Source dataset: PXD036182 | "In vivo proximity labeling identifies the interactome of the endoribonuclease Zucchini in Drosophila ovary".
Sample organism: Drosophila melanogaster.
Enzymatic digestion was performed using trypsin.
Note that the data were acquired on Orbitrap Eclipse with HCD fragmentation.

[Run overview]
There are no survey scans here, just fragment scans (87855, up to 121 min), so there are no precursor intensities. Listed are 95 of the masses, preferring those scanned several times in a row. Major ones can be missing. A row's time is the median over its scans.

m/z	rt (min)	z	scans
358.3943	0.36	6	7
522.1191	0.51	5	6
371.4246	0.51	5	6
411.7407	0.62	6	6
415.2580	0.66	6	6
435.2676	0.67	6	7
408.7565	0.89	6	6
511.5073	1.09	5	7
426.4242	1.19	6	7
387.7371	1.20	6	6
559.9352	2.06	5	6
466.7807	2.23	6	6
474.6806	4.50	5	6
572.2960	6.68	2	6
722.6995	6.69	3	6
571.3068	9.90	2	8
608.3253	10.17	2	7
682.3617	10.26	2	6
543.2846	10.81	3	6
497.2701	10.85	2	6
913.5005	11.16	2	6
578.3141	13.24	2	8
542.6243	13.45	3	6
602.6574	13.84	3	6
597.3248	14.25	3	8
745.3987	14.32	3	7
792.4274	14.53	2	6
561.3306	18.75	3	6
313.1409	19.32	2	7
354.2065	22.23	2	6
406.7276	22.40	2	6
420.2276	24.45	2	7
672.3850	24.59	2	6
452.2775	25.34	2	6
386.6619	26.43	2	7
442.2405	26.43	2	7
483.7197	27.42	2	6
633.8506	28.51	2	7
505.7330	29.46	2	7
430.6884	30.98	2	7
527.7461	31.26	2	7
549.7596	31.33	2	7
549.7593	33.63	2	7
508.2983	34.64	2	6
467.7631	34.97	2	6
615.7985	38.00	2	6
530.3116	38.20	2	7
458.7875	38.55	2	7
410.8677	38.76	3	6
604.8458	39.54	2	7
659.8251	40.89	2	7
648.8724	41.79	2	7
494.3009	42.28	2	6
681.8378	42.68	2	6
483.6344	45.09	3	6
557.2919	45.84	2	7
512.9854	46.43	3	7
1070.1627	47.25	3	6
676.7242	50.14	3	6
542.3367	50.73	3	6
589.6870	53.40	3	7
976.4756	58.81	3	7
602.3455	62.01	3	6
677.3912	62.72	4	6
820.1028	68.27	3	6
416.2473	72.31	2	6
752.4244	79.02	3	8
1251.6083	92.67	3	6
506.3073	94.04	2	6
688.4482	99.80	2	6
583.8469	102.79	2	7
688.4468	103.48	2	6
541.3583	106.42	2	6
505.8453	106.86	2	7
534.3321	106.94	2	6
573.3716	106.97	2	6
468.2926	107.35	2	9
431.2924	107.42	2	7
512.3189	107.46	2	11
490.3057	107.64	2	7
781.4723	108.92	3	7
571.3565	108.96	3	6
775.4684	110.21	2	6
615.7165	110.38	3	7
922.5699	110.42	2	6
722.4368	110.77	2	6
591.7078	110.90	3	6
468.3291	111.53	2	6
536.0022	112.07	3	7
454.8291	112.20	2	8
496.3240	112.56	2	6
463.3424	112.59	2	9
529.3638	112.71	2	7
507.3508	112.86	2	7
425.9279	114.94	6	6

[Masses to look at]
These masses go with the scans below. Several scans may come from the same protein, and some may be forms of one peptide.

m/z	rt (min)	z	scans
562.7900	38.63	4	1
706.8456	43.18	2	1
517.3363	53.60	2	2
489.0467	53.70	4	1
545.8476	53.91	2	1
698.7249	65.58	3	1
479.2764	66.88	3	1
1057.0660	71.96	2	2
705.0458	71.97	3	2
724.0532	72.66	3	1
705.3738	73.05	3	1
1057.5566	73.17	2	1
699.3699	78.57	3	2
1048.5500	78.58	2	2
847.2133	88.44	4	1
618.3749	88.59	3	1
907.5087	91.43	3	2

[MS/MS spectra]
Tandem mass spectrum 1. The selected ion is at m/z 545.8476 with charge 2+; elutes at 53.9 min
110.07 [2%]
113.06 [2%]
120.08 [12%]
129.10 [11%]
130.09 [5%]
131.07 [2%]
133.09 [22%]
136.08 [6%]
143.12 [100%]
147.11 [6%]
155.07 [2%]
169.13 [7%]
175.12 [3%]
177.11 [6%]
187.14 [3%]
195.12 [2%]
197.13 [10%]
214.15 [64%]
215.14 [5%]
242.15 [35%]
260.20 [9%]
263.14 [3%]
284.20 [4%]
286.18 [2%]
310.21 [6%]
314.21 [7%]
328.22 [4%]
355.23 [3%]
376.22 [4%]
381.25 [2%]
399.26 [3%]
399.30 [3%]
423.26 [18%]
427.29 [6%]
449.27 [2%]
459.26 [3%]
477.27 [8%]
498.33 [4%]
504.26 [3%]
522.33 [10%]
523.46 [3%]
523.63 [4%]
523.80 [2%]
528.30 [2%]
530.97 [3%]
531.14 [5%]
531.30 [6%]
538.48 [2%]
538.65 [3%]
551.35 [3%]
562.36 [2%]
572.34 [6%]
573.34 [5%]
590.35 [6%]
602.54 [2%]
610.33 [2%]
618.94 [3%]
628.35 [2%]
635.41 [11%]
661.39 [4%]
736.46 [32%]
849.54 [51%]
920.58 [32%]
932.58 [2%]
Peak assignments: 147.11 y1 +K | 260.20 y2 +L | 423.26 y3 +Y | 522.33 y4 +V | 635.41 y5 +L | 736.46 y6 +T | 849.54 y7 +I | 920.58 y8 +A | 242.15 b2 +[Carbamidomethyl]-LA | 355.23 b3 +I | 129.10 y1-H2O | 130.09 y1-NH3 | 551.35 b5-H2O | 143.12 a1 | 214.15 a2 | 187.14 internal IT-CO | 197.13 internal IT-H2O | 215.14 internal IT | 263.14 internal VY | 286.18 internal AIT | 310.21 internal ITL-H2O | 314.21 internal TLV | 328.22 internal ITL | 376.22 internal LVY | 399.26 internal AITL | 427.29 internal ITLV | 477.27 internal TLVY | 136.08 imm(Y)
Candidates, best first:
1. [Carbamidomethyl]-LAITLVYLK - probable, 85%
2. something else - outside chance, 15%

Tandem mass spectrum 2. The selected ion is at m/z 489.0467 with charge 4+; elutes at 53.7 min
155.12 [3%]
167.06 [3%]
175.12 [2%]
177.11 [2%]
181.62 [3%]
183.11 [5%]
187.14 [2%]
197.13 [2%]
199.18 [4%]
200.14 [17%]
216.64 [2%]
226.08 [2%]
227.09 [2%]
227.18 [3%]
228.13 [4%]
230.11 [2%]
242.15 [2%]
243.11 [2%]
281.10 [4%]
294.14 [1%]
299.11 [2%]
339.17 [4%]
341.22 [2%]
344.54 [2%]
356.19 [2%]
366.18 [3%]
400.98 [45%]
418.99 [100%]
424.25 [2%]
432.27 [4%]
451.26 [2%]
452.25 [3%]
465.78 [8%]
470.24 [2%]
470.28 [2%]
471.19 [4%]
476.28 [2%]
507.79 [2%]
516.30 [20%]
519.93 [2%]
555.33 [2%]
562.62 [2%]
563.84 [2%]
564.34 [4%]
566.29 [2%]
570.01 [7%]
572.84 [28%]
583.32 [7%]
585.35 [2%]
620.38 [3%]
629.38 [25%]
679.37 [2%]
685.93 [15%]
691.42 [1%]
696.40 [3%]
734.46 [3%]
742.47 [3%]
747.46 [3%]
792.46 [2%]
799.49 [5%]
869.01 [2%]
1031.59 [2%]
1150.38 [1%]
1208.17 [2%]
Peak assignments: 175.12 y1 +R | 432.27 y3 +RT | 216.64 y3^2+ | 465.78 y8^2+ | 1031.59 y9 +T | 516.30 y9^2+ | 344.54 y9^3+ | 572.84 y10^2+ +L | 629.38 y11^2+ +I | 685.93 y12^2+ +L | 742.47 y13^2+ +L | 799.49 y14^2+ +N | 228.13 b2 +NL | 356.19 b3 +Q | 470.24 b4 +N | 583.32 b5 +L | 696.40 b6 +L | 507.79 y9-NH3^2+ | 563.84 y10-H2O^2+ | 620.38 y11-H2O^2+ | 339.17 b3-NH3 | 566.29 b5-NH3 | 679.37 b6-NH3 | 792.46 b7-NH3 | 200.14 a2 | 199.18 internal LL-CO | 227.18 internal LL | 242.15 internal LQ | 243.11 internal QN | 341.22 internal NLL
Candidates, best first:
1. NLQNLLILTAIKADRTR - secure, 99%

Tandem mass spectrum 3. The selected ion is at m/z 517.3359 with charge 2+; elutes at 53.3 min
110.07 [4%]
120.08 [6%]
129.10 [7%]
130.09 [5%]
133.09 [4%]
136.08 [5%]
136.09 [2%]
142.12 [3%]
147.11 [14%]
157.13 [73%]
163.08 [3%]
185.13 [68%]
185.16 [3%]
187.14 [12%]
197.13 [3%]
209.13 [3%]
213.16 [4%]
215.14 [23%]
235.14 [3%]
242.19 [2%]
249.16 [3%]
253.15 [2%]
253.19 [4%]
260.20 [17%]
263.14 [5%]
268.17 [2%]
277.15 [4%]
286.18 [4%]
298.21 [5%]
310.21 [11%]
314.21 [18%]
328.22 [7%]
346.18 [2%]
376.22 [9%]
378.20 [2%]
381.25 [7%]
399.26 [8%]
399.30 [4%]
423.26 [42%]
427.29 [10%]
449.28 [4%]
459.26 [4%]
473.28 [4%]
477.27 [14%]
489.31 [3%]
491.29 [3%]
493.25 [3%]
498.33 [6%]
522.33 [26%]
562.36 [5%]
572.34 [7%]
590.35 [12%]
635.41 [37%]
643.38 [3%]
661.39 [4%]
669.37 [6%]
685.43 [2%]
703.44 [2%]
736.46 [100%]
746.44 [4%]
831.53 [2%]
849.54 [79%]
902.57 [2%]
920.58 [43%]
Compared with scan 1, this peptide measures about 57.02 Da lighter. The peaks in common include that scan's y1, y2, y3, y4, y5, y6, y7 and y8. Moved by the same mass: that scan's b2 to 185.13, b3 to 298.21.
Peak assignments: 147.11 y1 +K | 260.20 y2 +L | 423.26 y3 +Y | 522.33 y4 +V | 635.41 y5 +L | 736.46 y6 +T | 849.54 y7 +I | 920.58 y8 +A | 185.13 b2 +LA | 298.21 b3 +I | 399.26 b4 +T | 129.10 y1-H2O | 130.09 y1-NH3 | 242.19 y2-H2O | 253.15 y4-NH3^2+ | 831.53 y7-H2O | 902.57 y8-H2O | 381.25 b4-H2O | 157.13 a2 | 185.16 internal LV-CO | 187.14 internal IT-CO | 197.13 internal IT-H2O | 213.16 internal LV | 215.14 internal IT | 235.14 internal VY-CO | 249.16 internal YL-CO | 263.14 internal VY | 268.17 internal AIT-H2O | 277.15 internal YL | 286.18 internal AIT | 310.21 internal ITL-H2O | 314.21 internal TLV | 328.22 internal ITL | 376.22 internal LVY | 427.29 internal ITLV | 477.27 internal TLVY | 489.31 internal LVYL | 136.08 imm(Y)
Candidates, best first:
1. LAITLVYLK - secure, 99%

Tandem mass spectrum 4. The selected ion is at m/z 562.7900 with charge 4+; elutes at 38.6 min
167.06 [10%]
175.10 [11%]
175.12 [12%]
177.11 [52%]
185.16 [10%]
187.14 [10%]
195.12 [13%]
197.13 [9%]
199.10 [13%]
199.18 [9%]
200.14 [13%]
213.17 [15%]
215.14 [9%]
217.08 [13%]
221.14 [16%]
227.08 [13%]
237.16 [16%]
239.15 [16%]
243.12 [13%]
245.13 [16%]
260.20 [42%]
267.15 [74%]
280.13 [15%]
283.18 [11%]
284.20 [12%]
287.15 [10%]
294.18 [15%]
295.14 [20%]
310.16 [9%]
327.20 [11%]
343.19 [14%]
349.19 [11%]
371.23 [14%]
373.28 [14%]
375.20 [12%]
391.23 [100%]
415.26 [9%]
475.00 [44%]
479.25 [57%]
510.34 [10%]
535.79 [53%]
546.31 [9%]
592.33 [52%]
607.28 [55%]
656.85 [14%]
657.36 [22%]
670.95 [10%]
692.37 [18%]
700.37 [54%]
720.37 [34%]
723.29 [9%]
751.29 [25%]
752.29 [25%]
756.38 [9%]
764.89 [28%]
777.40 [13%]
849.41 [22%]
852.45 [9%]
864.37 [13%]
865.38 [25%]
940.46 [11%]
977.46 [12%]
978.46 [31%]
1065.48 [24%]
Peak assignments: 175.12 y1 +R | 479.25 y8^2+ | 535.79 y9^2+ +I | 592.33 y10^2+ +L | 656.85 y11^2+ +E | 700.37 y12^2+ +S | 764.89 y13^2+ +E | 607.28 b5 | 720.37 b6 +I | 849.41 b7 +E | 1065.48 b9 +SE | 777.40 y7-NH3 | 940.46 y8-NH3 | 756.38 y13-NH3^2+ | 692.37 a6 | 657.36 y11^2+ isotope
Candidates, best first:
1. ARESYIESELIYAYARTGR - probable, 90%

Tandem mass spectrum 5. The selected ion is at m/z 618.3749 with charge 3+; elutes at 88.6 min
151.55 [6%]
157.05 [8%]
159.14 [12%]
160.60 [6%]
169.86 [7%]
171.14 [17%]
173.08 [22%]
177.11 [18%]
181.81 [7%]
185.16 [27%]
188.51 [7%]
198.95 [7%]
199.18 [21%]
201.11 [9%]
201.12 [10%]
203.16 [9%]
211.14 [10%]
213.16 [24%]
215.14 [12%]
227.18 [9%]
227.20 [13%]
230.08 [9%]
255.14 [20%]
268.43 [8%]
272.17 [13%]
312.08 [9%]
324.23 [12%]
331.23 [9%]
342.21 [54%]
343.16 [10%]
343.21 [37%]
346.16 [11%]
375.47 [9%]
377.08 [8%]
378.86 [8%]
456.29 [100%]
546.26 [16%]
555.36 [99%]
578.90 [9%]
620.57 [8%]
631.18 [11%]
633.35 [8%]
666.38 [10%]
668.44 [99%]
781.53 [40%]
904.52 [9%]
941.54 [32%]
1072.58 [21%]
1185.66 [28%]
Peak assignments: 272.17 y2 +PR | 343.21 y3 +A | 456.29 y4 +L | 555.36 y5 +V | 668.44 y6 +L | 781.53 y7 +L | 941.54 b8 | 1072.58 b9 +M | 1185.66 b10 +L | 255.14 y2-NH3 | 185.16 internal LV-CO | 199.18 internal LL-CO | 211.14 internal PL | 213.16 internal LV | 227.18 internal LL | 230.08 internal ND | 324.23 internal PLL | 343.16 internal LND | 666.38 internal PLLLND
Candidates, best first:
1. FKPLLLNDMLLVLAPR - probable, 90%

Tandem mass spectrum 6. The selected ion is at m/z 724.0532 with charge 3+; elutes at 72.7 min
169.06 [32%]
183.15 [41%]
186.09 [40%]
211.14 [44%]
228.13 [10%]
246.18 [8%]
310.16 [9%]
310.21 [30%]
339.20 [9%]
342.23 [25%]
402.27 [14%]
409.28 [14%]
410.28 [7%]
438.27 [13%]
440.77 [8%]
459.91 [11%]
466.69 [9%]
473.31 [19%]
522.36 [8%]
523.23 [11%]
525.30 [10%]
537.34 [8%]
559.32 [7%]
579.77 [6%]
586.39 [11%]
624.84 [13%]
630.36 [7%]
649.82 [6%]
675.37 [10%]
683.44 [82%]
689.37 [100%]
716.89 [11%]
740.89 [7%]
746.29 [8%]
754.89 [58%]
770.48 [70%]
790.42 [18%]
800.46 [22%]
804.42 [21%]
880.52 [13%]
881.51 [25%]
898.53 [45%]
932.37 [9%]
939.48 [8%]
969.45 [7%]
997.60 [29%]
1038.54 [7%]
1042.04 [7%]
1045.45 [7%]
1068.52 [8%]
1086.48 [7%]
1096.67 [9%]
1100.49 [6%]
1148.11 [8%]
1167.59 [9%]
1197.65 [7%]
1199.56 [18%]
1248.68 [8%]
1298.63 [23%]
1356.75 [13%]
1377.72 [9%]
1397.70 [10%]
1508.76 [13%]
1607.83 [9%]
Peak assignments: none made
Candidates, best first: no reliable match

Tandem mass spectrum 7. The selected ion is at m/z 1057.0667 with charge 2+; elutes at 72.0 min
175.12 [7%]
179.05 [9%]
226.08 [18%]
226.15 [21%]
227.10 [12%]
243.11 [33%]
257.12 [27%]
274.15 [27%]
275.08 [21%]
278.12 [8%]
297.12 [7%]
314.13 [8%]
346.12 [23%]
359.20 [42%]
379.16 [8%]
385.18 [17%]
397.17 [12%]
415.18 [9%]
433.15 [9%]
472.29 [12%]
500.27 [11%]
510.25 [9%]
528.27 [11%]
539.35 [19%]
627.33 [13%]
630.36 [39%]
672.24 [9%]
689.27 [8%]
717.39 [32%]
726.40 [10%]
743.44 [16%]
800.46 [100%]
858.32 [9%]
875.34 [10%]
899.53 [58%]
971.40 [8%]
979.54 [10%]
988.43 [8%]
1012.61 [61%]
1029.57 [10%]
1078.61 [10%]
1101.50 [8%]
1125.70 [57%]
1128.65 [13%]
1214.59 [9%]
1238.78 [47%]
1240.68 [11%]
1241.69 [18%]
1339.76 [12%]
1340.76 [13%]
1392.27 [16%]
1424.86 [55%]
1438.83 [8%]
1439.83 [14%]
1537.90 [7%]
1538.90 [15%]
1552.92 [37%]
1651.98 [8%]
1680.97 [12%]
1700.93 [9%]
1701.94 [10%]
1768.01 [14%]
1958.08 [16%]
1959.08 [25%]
Peak assignments: 175.12 y1 +R | 359.20 y3 +PS | 472.29 y4 +L | 630.36 y6 +SA | 743.44 y7 +I | 800.46 y8 +G | 899.53 y9 +V | 1012.61 y10 +L | 1125.70 y11 +L | 1238.78 y12 +L | 1424.86 y13 +W | 1552.92 y14 +Q | 1680.97 y15 +Q | 1768.01 y16 +S | 275.08 b2 +C[Carbamidomethyl]N | 346.12 b3 +A | 433.15 b4 +S | 689.27 b6 +QQ | 875.34 b7 +W | 988.43 b8 +L | 1101.50 b9 +L | 1214.59 b10 +L | 672.24 b6-NH3 | 858.32 b7-NH3 | 971.40 b8-NH3 | 257.12 internal QQ
Candidates, best first:
1. C[Carbamidomethyl]NASQQWLLLVGISALPSR - secure, 99%

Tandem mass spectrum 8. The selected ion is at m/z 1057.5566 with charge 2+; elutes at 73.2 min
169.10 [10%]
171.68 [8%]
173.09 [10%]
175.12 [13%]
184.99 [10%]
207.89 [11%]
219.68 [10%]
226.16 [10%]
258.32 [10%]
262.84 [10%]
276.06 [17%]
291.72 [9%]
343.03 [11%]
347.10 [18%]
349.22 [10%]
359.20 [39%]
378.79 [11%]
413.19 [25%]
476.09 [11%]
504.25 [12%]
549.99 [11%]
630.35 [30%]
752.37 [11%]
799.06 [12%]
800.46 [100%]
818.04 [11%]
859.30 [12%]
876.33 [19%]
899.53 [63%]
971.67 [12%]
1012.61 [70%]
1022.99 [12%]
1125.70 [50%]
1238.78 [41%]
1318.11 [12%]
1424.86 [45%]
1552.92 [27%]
Relative to scan 7, the neutral mass is about 0.98 Da heavier. The peaks in common include scan 7's y6, y8, y9, y10, y11, y12, y13 and y14. Moved by the same mass: scan 7's b2 to 276.06, b3 to 347.10, b7 to 876.33.
Peak assignments: 175.12 y1 +R | 359.20 y3 +PS | 630.35 y6 +SAL | 800.46 y8 +GI | 899.53 y9 +V | 1012.61 y10 +L | 1125.70 y11 +L | 1238.78 y12 +L | 1424.86 y13 +W | 1552.92 y14 +Q | 276.06 b2 +C[Carbamidomethyl]N[Deamidated] | 347.10 b3 +A | 876.33 b7 | 859.30 b7-NH3
Candidates, best first:
1. C[Carbamidomethyl]N[Deamidated]ASQQWLLLVGISALPSR - secure, 99%

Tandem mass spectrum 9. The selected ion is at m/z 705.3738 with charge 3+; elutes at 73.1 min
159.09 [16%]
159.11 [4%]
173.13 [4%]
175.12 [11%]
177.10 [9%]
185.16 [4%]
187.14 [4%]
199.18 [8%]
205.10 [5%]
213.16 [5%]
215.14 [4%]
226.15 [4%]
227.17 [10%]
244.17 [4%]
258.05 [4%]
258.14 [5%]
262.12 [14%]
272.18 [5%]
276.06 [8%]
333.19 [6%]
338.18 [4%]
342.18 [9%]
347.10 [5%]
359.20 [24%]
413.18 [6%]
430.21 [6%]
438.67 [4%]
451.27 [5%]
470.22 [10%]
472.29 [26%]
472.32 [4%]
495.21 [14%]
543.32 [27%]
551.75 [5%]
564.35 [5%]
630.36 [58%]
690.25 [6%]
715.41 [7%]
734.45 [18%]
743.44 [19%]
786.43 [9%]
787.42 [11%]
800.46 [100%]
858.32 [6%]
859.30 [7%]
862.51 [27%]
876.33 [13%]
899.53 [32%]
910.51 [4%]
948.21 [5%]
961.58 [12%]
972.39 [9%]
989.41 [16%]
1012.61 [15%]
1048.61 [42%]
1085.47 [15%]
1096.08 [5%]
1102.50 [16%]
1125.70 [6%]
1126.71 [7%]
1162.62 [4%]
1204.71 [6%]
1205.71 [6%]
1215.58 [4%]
The same neutral mass as scan 8, at another charge and at about the same time. Shared peaks include that scan's b7, y1, y3, y6, y8, y9, y10 and y11.
Peak assignments: 175.12 y1 +R | 359.20 y3 +PS | 472.29 y4 +L | 543.32 y5 +A | 630.36 y6 +S | 743.44 y7 +I | 800.46 y8 +G | 899.53 y9 +V | 1012.61 y10 +L | 1125.70 y11 +L | 276.06 b2 +C[Carbamidomethyl]N[Deamidated] | 347.10 b3 +A | 690.25 b6 +SQQ | 876.33 b7 +W | 989.41 b8 +L | 1102.50 b9 +L | 1215.58 b10 +L | 342.18 y3-NH3 | 258.05 b2-H2O | 858.32 b7-H2O | 859.30 b7-NH3 | 972.39 b8-NH3 | 1085.47 b9-NH3 | 185.16 internal LV-CO | 199.18 internal LL-CO | 213.16 internal LV | 227.17 internal LL | 258.14 internal GIS | 159.09 imm(W) | 1126.71 y11 isotope
Candidates, best first:
1. C[Carbamidomethyl]N[Deamidated]ASQQWLLLVGISALPSR - secure, 98%

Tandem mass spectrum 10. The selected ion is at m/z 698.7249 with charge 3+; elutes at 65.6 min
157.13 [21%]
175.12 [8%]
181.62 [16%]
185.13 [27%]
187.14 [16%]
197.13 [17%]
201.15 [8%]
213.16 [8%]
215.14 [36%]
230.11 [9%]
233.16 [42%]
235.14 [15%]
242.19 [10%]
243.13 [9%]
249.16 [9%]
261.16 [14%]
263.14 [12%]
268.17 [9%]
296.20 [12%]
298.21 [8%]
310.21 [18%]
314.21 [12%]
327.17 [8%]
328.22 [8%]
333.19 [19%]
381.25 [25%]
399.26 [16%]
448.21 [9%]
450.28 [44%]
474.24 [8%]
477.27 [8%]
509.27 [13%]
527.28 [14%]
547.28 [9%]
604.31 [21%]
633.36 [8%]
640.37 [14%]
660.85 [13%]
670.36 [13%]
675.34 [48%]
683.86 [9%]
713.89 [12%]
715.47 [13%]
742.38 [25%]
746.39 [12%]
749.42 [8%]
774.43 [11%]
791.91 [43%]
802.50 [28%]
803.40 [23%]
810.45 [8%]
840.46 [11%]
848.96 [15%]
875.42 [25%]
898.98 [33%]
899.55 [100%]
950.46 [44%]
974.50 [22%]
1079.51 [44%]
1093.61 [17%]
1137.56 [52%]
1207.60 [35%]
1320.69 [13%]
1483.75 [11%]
Relative to scan 3, this peptide measures about 1060.50 Da heavier. Shared peaks include scan 3's b2, b3 and b4. Shifted by that mass: scan 3's y1 to 1207.60 (y11 here), y2 to 1320.69 (y12 here), y3 to 1483.75 (y13 here).
Peak assignments: 175.12 y1 +R | 333.19 y3 +SA | 448.21 y4 +D | 547.28 y5 +V | 675.34 y7 +GA | 803.40 y8 +Q | 950.46 y9 +F | 1079.51 y10 +E | 1207.60 y11 +K | 604.31 y11^2+ | 1320.69 y12 +L | 660.85 y12^2+ | 1483.75 y13 +Y | 742.38 y13^2+ | 791.91 y14^2+ +V | 898.98 y16^2+ +TL | 185.13 b2 +LA | 298.21 b3 +I | 399.26 b4 +T | 381.25 b4-H2O | 157.13 a2 | 296.20 internal TLV-H2O | 310.21 internal ITL-H2O | 314.21 internal TLV | 328.22 internal ITL | 477.27 internal TLVY
Candidates, best first:
1. LAITLVYLKEFQGAVDSAR - secure, 99%

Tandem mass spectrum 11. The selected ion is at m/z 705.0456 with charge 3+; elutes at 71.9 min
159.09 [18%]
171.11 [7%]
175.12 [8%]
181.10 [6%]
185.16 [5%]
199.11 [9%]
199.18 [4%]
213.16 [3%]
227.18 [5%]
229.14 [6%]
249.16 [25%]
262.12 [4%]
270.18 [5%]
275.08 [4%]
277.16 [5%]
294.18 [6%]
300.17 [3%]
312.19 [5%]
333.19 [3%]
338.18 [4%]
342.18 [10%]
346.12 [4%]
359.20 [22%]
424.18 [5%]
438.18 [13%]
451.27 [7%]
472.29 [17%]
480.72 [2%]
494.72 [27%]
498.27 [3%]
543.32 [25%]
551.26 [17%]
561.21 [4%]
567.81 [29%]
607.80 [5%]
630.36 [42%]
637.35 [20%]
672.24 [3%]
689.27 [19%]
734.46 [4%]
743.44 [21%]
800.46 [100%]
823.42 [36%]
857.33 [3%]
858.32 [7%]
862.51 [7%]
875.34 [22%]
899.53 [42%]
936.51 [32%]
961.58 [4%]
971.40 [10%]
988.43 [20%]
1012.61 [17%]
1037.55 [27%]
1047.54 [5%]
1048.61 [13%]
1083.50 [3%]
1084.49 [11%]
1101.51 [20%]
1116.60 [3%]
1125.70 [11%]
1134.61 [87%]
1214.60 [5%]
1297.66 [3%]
The same neutral mass as scan 7, at another charge and at about the same time. The peaks in common include that scan's y3, y4, y6, y7, y8, y9, y10 and y11.
Peak assignments: 175.12 y1 +R | 359.20 y3 +PS | 472.29 y4 +L | 543.32 y5 +A | 630.36 y6 +S | 743.44 y7 +I | 800.46 y8 +G | 899.53 y9 +V | 1012.61 y10 +L | 1125.70 y11 +L | 275.08 b2 +C[Carbamidomethyl]N | 346.12 b3 +A | 561.21 b5 +SQ | 689.27 b6 +Q | 875.34 b7 +W | 988.43 b8 +L | 1101.51 b9 +L | 1214.60 b10 +L | 342.18 y3-NH3 | 672.24 b6-NH3 | 857.33 b7-H2O | 858.32 b7-NH3 | 971.40 b8-NH3 | 1083.50 b9-H2O | 1084.49 b9-NH3 | 171.11 internal GI | 185.16 internal LV-CO | 199.18 internal LL-CO | 213.16 internal LV | 227.18 internal LL | 270.18 internal LVG | 300.17 internal WL | 159.09 imm(W)
Candidates, best first:
1. C[Carbamidomethyl]NASQQWLLLVGISALPSR - secure, 99%
Probably co-isolated: IYPTLWWLYR (2+, m/z 705.88): 277.16 b2 | 338.18 y2 | 451.27 y3 | 637.35 y4 | 823.42 y5 | 936.51 y6 | 1037.55 y7 | 1134.61 y8 | 1297.66 y9

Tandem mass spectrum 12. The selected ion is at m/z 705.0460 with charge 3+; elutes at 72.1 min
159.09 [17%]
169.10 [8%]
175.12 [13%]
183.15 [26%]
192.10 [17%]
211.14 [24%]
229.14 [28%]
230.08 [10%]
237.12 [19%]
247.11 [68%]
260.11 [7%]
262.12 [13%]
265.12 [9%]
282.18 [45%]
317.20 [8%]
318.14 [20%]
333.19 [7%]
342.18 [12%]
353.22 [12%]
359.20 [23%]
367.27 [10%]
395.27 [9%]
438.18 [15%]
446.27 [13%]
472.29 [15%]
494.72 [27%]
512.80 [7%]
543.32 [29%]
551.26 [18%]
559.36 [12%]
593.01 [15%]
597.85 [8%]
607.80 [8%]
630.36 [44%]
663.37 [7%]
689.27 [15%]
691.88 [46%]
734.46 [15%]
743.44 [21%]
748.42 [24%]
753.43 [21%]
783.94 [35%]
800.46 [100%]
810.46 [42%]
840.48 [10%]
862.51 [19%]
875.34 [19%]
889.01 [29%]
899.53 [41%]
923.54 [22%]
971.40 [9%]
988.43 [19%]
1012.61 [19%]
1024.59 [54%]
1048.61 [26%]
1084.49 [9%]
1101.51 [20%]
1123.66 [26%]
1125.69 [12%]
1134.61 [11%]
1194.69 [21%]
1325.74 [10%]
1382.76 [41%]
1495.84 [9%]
Same precursor as scan 11 and at about the same time. Recurring here: scan 11's y4, y5, y6, y7, y8, y9, y10 and y11.
Peak assignments: 175.12 y1 +R | 359.20 y3 +PS | 472.29 y4 +L | 543.32 y5 +A | 630.36 y6 +S | 743.44 y7 +I | 800.46 y8 +G | 899.53 y9 +V | 1012.61 y10 +L | 1125.69 y11 +L | 689.27 b6 | 875.34 b7 +W | 988.43 b8 +L | 1101.51 b9 +L | 342.18 y3-NH3 | 971.40 b8-NH3 | 1084.49 b9-NH3 | 282.18 internal ALP | 159.09 imm(W)
Candidates, best first:
1. C[Carbamidomethyl]NASQQWLLLVGISALPSR - secure, 99%

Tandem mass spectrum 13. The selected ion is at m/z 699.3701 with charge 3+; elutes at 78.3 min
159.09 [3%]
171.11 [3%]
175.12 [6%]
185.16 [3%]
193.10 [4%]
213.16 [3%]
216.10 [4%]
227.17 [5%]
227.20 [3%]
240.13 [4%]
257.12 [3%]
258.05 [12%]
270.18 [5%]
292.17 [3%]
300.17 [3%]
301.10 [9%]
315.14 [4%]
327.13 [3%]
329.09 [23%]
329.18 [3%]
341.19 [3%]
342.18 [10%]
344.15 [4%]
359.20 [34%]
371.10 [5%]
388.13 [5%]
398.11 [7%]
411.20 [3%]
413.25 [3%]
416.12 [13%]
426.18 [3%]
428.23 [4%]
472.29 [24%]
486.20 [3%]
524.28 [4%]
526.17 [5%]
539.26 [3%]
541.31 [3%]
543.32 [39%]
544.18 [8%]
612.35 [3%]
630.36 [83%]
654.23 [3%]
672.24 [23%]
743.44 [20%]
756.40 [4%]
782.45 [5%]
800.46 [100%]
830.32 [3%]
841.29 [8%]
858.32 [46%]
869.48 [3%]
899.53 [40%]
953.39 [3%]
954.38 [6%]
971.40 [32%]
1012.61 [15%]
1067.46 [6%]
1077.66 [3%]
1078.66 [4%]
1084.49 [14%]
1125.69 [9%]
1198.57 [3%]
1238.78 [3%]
Against scan 11, this peptide measures about 17.03 Da lighter. Recurring here: scan 11's y4, y5, y6, y7, y8, y9, y10 and y11. Moved by the same mass: scan 11's b2 to 258.05, b3 to 329.09, b5 to 544.18, b6 to 672.24, b7 to 858.32.
Peak assignments: 175.12 y1 +R | 359.20 y3 +PS | 472.29 y4 +L | 543.32 y5 +A | 630.36 y6 +S | 743.44 y7 +I | 800.46 y8 +G | 899.53 y9 +V | 1012.61 y10 +L | 1125.69 y11 +L | 1238.78 y12 +L | 258.05 b2 +C[Carbamidomethyl]N[Ammonia-loss] | 329.09 b3 +A | 416.12 b4 +S | 544.18 b5 +Q | 672.24 b6 +Q | 858.32 b7 +W | 971.40 b8 +L | 1084.49 b9 +L | 341.19 y3-H2O | 342.18 y3-NH3 | 612.35 y6-H2O | 782.45 y8-H2O | 398.11 b4-H2O | 526.17 b5-H2O | 654.23 b6-H2O | 841.29 b7-NH3 | 953.39 b8-H2O | 954.38 b8-NH3 | 1067.46 b9-NH3 | 301.10 a3 | 388.13 a4 | 830.32 a7 | 171.11 internal GI | 185.16 internal LV-CO | 213.16 internal LV | 216.10 internal SQ | 227.17 internal LL | 257.12 internal QQ | 270.18 internal LVG | 300.17 internal WL | 315.14 internal QW | 329.18 internal GISA | 344.15 internal SQQ | 413.25 internal WLL | 428.23 internal QWL | 541.31 internal QWLL | 159.09 imm(W)
Candidates, best first:
1. C[Carbamidomethyl]N[Ammonia-loss]ASQQWLLLVGISALPSR - favoured, 75%
2. something else - outside chance, 25%

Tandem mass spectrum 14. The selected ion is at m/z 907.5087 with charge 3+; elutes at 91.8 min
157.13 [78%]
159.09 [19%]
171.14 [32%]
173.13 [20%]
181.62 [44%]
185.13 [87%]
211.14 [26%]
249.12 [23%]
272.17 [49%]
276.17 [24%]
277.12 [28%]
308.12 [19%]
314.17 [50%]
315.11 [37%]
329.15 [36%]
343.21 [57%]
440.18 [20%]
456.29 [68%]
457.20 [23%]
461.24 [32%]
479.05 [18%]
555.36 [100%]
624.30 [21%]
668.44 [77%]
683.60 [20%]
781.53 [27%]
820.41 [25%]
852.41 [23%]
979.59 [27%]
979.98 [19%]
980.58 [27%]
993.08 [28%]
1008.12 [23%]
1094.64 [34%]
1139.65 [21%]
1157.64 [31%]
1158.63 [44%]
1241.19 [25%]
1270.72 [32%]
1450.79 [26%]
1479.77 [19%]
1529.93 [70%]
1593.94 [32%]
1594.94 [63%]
Compared with scan 5, the neutral mass is about 867.40 Da heavier. Shared peaks include that scan's y2, y3, y4, y5, y6 and y7.
Peak assignments: 272.17 y2 +PR | 343.21 y3 +A | 456.29 y4 +L | 555.36 y5 +V | 668.44 y6 +L | 781.53 y7 +L | 1157.64 y10 +NDM[Oxidation] | 1270.72 y11 +L | 1593.94 y14 +PLL | 185.13 b2 +AI | 314.17 b3 +E | 461.24 b4 +F | 624.30 b5 +Y | 852.41 b7 +LD | 1450.79 b12 | 979.59 y9-CH4SO | 1529.93 y14-CH4SO | 157.13 a2 | 211.14 internal PL | 249.12 internal EF-CO | 276.17 internal FK | 277.12 internal EF | 440.18 internal EFY | 1158.63 y10 isotope
Candidates, best first:
1. AIEFYLDFKPLLLNDM[Oxidation]LLVLAPR - secure, 99%

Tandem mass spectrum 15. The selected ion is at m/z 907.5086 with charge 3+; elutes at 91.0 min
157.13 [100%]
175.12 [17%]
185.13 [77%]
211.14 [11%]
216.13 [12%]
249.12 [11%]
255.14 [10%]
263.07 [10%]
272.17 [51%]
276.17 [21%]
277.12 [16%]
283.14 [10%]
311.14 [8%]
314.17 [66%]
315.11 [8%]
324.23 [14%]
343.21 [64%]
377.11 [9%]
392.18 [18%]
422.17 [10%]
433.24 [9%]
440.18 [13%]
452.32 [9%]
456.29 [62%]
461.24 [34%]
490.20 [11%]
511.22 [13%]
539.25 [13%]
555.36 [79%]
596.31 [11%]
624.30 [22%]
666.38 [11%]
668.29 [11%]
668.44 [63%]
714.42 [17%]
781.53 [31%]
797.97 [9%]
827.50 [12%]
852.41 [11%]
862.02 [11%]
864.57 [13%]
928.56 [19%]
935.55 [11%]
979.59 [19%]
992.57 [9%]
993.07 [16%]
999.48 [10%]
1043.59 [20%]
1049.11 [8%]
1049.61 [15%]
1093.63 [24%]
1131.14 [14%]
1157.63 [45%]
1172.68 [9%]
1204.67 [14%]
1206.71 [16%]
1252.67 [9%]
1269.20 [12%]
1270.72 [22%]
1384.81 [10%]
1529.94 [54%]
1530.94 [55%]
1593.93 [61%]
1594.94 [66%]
The same precursor as scan 14. The peaks in common include that scan's y3, y4, y5, y6, y7, y10, y11 and y14.
Peak assignments: 175.12 y1 +R | 272.17 y2 +P | 343.21 y3 +A | 456.29 y4 +L | 555.36 y5 +V | 668.44 y6 +L | 781.53 y7 +L | 928.56 y8 +M[Oxidation] | 1043.59 y9 +D | 1157.63 y10 +N | 1270.72 y11 +L | 1593.93 y14 +PLL | 992.57 y17^2+ +DFK | 1049.11 y18^2+ +L | 185.13 b2 +AI | 314.17 b3 +E | 461.24 b4 +F | 624.30 b5 +Y | 852.41 b7 +LD | 999.48 b8 +F | 255.14 y2-NH3 | 864.57 y8-CH4SO | 979.59 y9-CH4SO | 1093.63 y10-CH4SO | 1206.71 y11-CH4SO | 1529.94 y14-CH4SO | 157.13 a2 | 433.24 a4 | 596.31 a5 | 211.14 internal PL | 249.12 internal EF-CO | 263.07 internal DM[Oxidation] | 276.17 internal FK | 277.12 internal EF | 283.14 internal FY-CO | 311.14 internal FY | 324.23 internal PLL | 377.11 internal NDM[Oxidation] | 392.18 internal YLD | 422.17 internal EFY-H2O | 440.18 internal EFY | 452.32 internal KPLL | 490.20 internal LNDM[Oxidation] | 539.25 internal FYLD | 666.38 internal PLLLND | 993.07 y17^2+ isotope | 1049.61 y18^2+ isotope | 1530.94 y14-CH4SO isotope | 1594.94 y14 isotope
Candidates, best first:
1. AIEFYLDFKPLLLNDM[Oxidation]LLVLAPR - secure, 99%

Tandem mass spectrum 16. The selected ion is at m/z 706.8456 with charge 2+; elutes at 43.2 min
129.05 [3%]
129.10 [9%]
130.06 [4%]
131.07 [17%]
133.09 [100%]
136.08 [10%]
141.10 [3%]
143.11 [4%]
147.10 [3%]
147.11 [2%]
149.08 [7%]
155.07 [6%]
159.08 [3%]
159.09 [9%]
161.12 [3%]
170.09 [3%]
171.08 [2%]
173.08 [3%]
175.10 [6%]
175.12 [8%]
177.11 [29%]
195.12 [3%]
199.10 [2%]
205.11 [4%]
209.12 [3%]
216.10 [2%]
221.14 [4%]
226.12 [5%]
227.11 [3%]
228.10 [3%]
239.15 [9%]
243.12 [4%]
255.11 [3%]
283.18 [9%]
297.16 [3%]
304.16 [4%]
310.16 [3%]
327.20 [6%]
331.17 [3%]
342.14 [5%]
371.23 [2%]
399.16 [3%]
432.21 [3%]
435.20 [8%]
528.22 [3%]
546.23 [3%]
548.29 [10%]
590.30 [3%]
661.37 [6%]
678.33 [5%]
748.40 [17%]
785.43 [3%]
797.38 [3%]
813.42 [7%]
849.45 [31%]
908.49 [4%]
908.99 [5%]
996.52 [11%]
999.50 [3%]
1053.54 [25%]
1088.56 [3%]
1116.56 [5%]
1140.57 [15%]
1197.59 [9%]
Peak assignments: none made
Candidates, best first: no reliable match

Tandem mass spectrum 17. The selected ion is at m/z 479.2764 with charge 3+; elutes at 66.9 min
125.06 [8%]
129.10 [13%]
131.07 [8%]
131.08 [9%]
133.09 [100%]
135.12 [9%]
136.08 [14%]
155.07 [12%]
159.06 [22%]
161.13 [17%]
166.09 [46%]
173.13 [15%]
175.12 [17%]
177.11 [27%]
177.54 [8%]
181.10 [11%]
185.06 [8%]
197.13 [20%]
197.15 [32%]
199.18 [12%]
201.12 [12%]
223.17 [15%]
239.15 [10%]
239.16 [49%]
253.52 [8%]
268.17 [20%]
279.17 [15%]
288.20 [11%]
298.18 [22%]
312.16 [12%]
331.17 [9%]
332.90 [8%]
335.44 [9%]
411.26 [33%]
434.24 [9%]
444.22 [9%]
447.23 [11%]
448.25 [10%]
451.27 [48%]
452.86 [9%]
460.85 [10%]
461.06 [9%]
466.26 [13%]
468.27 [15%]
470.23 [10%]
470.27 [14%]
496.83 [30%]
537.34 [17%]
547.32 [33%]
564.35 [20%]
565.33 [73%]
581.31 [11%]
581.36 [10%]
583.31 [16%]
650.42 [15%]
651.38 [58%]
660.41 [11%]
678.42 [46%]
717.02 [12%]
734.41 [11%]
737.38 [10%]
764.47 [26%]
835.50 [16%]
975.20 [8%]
Peak assignments: 175.12 y1 +R | 288.20 y2 +L | 451.27 y3 +Y | 564.35 y4 +I | 651.38 y5 +S | 764.47 y6 +L | 835.50 y7 +A | 434.24 y3-NH3 | 547.32 y4-NH3 | 470.23 b5-H2O | 583.31 b6-H2O | 131.08 a2 | 136.08 imm(Y)
Candidates, best first:
1. ASDLTLALSIYLR - secure, 99%

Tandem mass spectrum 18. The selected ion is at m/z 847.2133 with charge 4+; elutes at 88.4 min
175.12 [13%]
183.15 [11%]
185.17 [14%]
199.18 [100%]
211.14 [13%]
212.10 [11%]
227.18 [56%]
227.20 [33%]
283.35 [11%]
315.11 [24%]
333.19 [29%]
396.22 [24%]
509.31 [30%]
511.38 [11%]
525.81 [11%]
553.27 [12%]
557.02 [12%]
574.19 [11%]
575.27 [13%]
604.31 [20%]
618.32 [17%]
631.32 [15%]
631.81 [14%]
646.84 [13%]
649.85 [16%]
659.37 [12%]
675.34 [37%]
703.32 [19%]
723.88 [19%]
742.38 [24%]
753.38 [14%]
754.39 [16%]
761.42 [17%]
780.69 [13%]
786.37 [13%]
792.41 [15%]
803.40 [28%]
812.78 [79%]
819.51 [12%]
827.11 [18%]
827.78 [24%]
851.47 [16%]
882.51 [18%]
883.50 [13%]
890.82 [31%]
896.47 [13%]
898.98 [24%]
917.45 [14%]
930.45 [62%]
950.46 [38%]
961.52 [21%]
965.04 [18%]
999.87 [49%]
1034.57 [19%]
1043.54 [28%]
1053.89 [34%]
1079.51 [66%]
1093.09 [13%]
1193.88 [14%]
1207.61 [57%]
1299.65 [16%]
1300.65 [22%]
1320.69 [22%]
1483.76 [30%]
Against scan 10, the neutral mass is about 1291.67 Da heavier. The peaks in common include scan 10's y9, y10, y11, y11^2+, y12, y13, y13^2+ and y16^2+.
Peak assignments: 175.12 y1 +R | 333.19 y3 +SA | 675.34 y7 | 803.40 y8 +Q | 950.46 y9 +F | 1079.51 y10 +E | 1207.61 y11 +K | 604.31 y11^2+ | 1320.69 y12 +L | 1483.76 y13 +Y | 742.38 y13^2+ | 898.98 y16^2+ +TLV | 961.52 y26^3+ | 1053.89 y28^3+ +YN | 227.18 b2 +LL | 618.32 b5 +YNN | 646.84 b11^2+ | 786.37 y8-NH3 | 199.18 a2
Candidates, best first:
1. LLYNNVSNFARLAITLVYLKEFQGAVDSAR - probable, 90%

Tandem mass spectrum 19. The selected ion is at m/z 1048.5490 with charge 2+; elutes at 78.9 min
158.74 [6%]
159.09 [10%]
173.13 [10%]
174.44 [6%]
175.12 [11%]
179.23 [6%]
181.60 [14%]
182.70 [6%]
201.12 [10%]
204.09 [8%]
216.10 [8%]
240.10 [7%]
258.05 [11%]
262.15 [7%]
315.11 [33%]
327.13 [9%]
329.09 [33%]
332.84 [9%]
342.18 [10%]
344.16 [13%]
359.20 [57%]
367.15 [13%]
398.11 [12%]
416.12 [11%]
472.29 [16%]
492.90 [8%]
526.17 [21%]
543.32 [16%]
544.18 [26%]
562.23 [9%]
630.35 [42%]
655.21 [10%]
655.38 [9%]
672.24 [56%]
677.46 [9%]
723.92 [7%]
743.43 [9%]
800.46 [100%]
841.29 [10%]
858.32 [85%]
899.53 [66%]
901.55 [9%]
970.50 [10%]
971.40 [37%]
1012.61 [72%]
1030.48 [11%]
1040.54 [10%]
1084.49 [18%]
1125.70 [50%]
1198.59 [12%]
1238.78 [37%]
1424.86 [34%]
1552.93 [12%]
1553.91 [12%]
Relative to scan 11, the neutral mass is about 17.03 Da lighter. Shared peaks include scan 11's y3, y4, y5, y6, y8, y9, y10 and y11. Shifted by that mass: that scan's b2 to 258.05, b3 to 329.09, b5 to 544.18, b6 to 672.24, b7 to 858.32.
Peak assignments: 175.12 y1 +R | 262.15 y2 +S | 359.20 y3 +P | 472.29 y4 +L | 543.32 y5 +A | 630.35 y6 +S | 800.46 y8 +GI | 899.53 y9 +V | 1012.61 y10 +L | 1125.70 y11 +L | 1238.78 y12 +L | 1424.86 y13 +W | 1552.93 y14 +Q | 258.05 b2 +C[Carbamidomethyl]N[Ammonia-loss] | 329.09 b3 +A | 416.12 b4 +S | 544.18 b5 +Q | 672.24 b6 +Q | 858.32 b7 +W | 971.40 b8 +L | 1084.49 b9 +L | 342.18 y3-NH3 | 398.11 b4-H2O | 526.17 b5-H2O | 655.21 b6-NH3 | 841.29 b7-NH3 | 173.13 internal IS-CO | 201.12 internal IS | 216.10 internal SQ | 344.16 internal SQQ | 159.09 imm(W)
Candidates, best first:
1. C[Carbamidomethyl]N[Ammonia-loss]ASQQWLLLVGISALPSR - favoured, 75%
2. something else - outside chance, 25%

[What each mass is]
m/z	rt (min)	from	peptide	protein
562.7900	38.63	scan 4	ARESYIESELIYAYARTGR	Chc
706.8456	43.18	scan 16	unassigned	-
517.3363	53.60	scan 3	LAITLVYLK	Chc
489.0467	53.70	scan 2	NLQNLLILTAIKADRTR	Chc
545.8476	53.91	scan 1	[Carbamidomethyl]-LAITLVYLK	Chc
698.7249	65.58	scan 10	LAITLVYLKEFQGAVDSAR	Chc
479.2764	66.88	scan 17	ASDLTLALSIYLR	Chc
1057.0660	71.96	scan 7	C[Carbamidomethyl]NASQQWLLLVGISALPSR	Chc
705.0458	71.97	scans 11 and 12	C[Carbamidomethyl]NASQQWLLLVGISALPSR	Chc
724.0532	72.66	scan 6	unassigned	-
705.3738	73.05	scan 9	C[Carbamidomethyl]N[Deamidated]ASQQWLLLVGISALPSR	Chc
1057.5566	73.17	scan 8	C[Carbamidomethyl]N[Deamidated]ASQQWLLLVGISALPSR	Chc
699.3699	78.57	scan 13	C[Carbamidomethyl]N[Ammonia-loss]ASQQWLLLVGISALPSR (uncertain)	Chc, if the peptide is right
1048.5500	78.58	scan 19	C[Carbamidomethyl]N[Ammonia-loss]ASQQWLLLVGISALPSR (uncertain)	Chc, if the peptide is right
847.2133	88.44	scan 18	LLYNNVSNFARLAITLVYLKEFQGAVDSAR	Chc
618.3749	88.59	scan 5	FKPLLLNDMLLVLAPR	Chc
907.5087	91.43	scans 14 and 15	AIEFYLDFKPLLLNDM[Oxidation]LLVLAPR	Chc

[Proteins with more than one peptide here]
- Scans 1, 2, 3, 4, 5, 7, 8, 9, 10, 11, 12, 14, 15, 17 and 18: 9 peptides of Clathrin heavy chain (Chc, P29742). These scans cover residues 158-176, 470-482, 1024-1040, 1165-1183, 1217-1246 and 1408-1430 of its 1678 residues. Scans 13 and 19 may belong here too.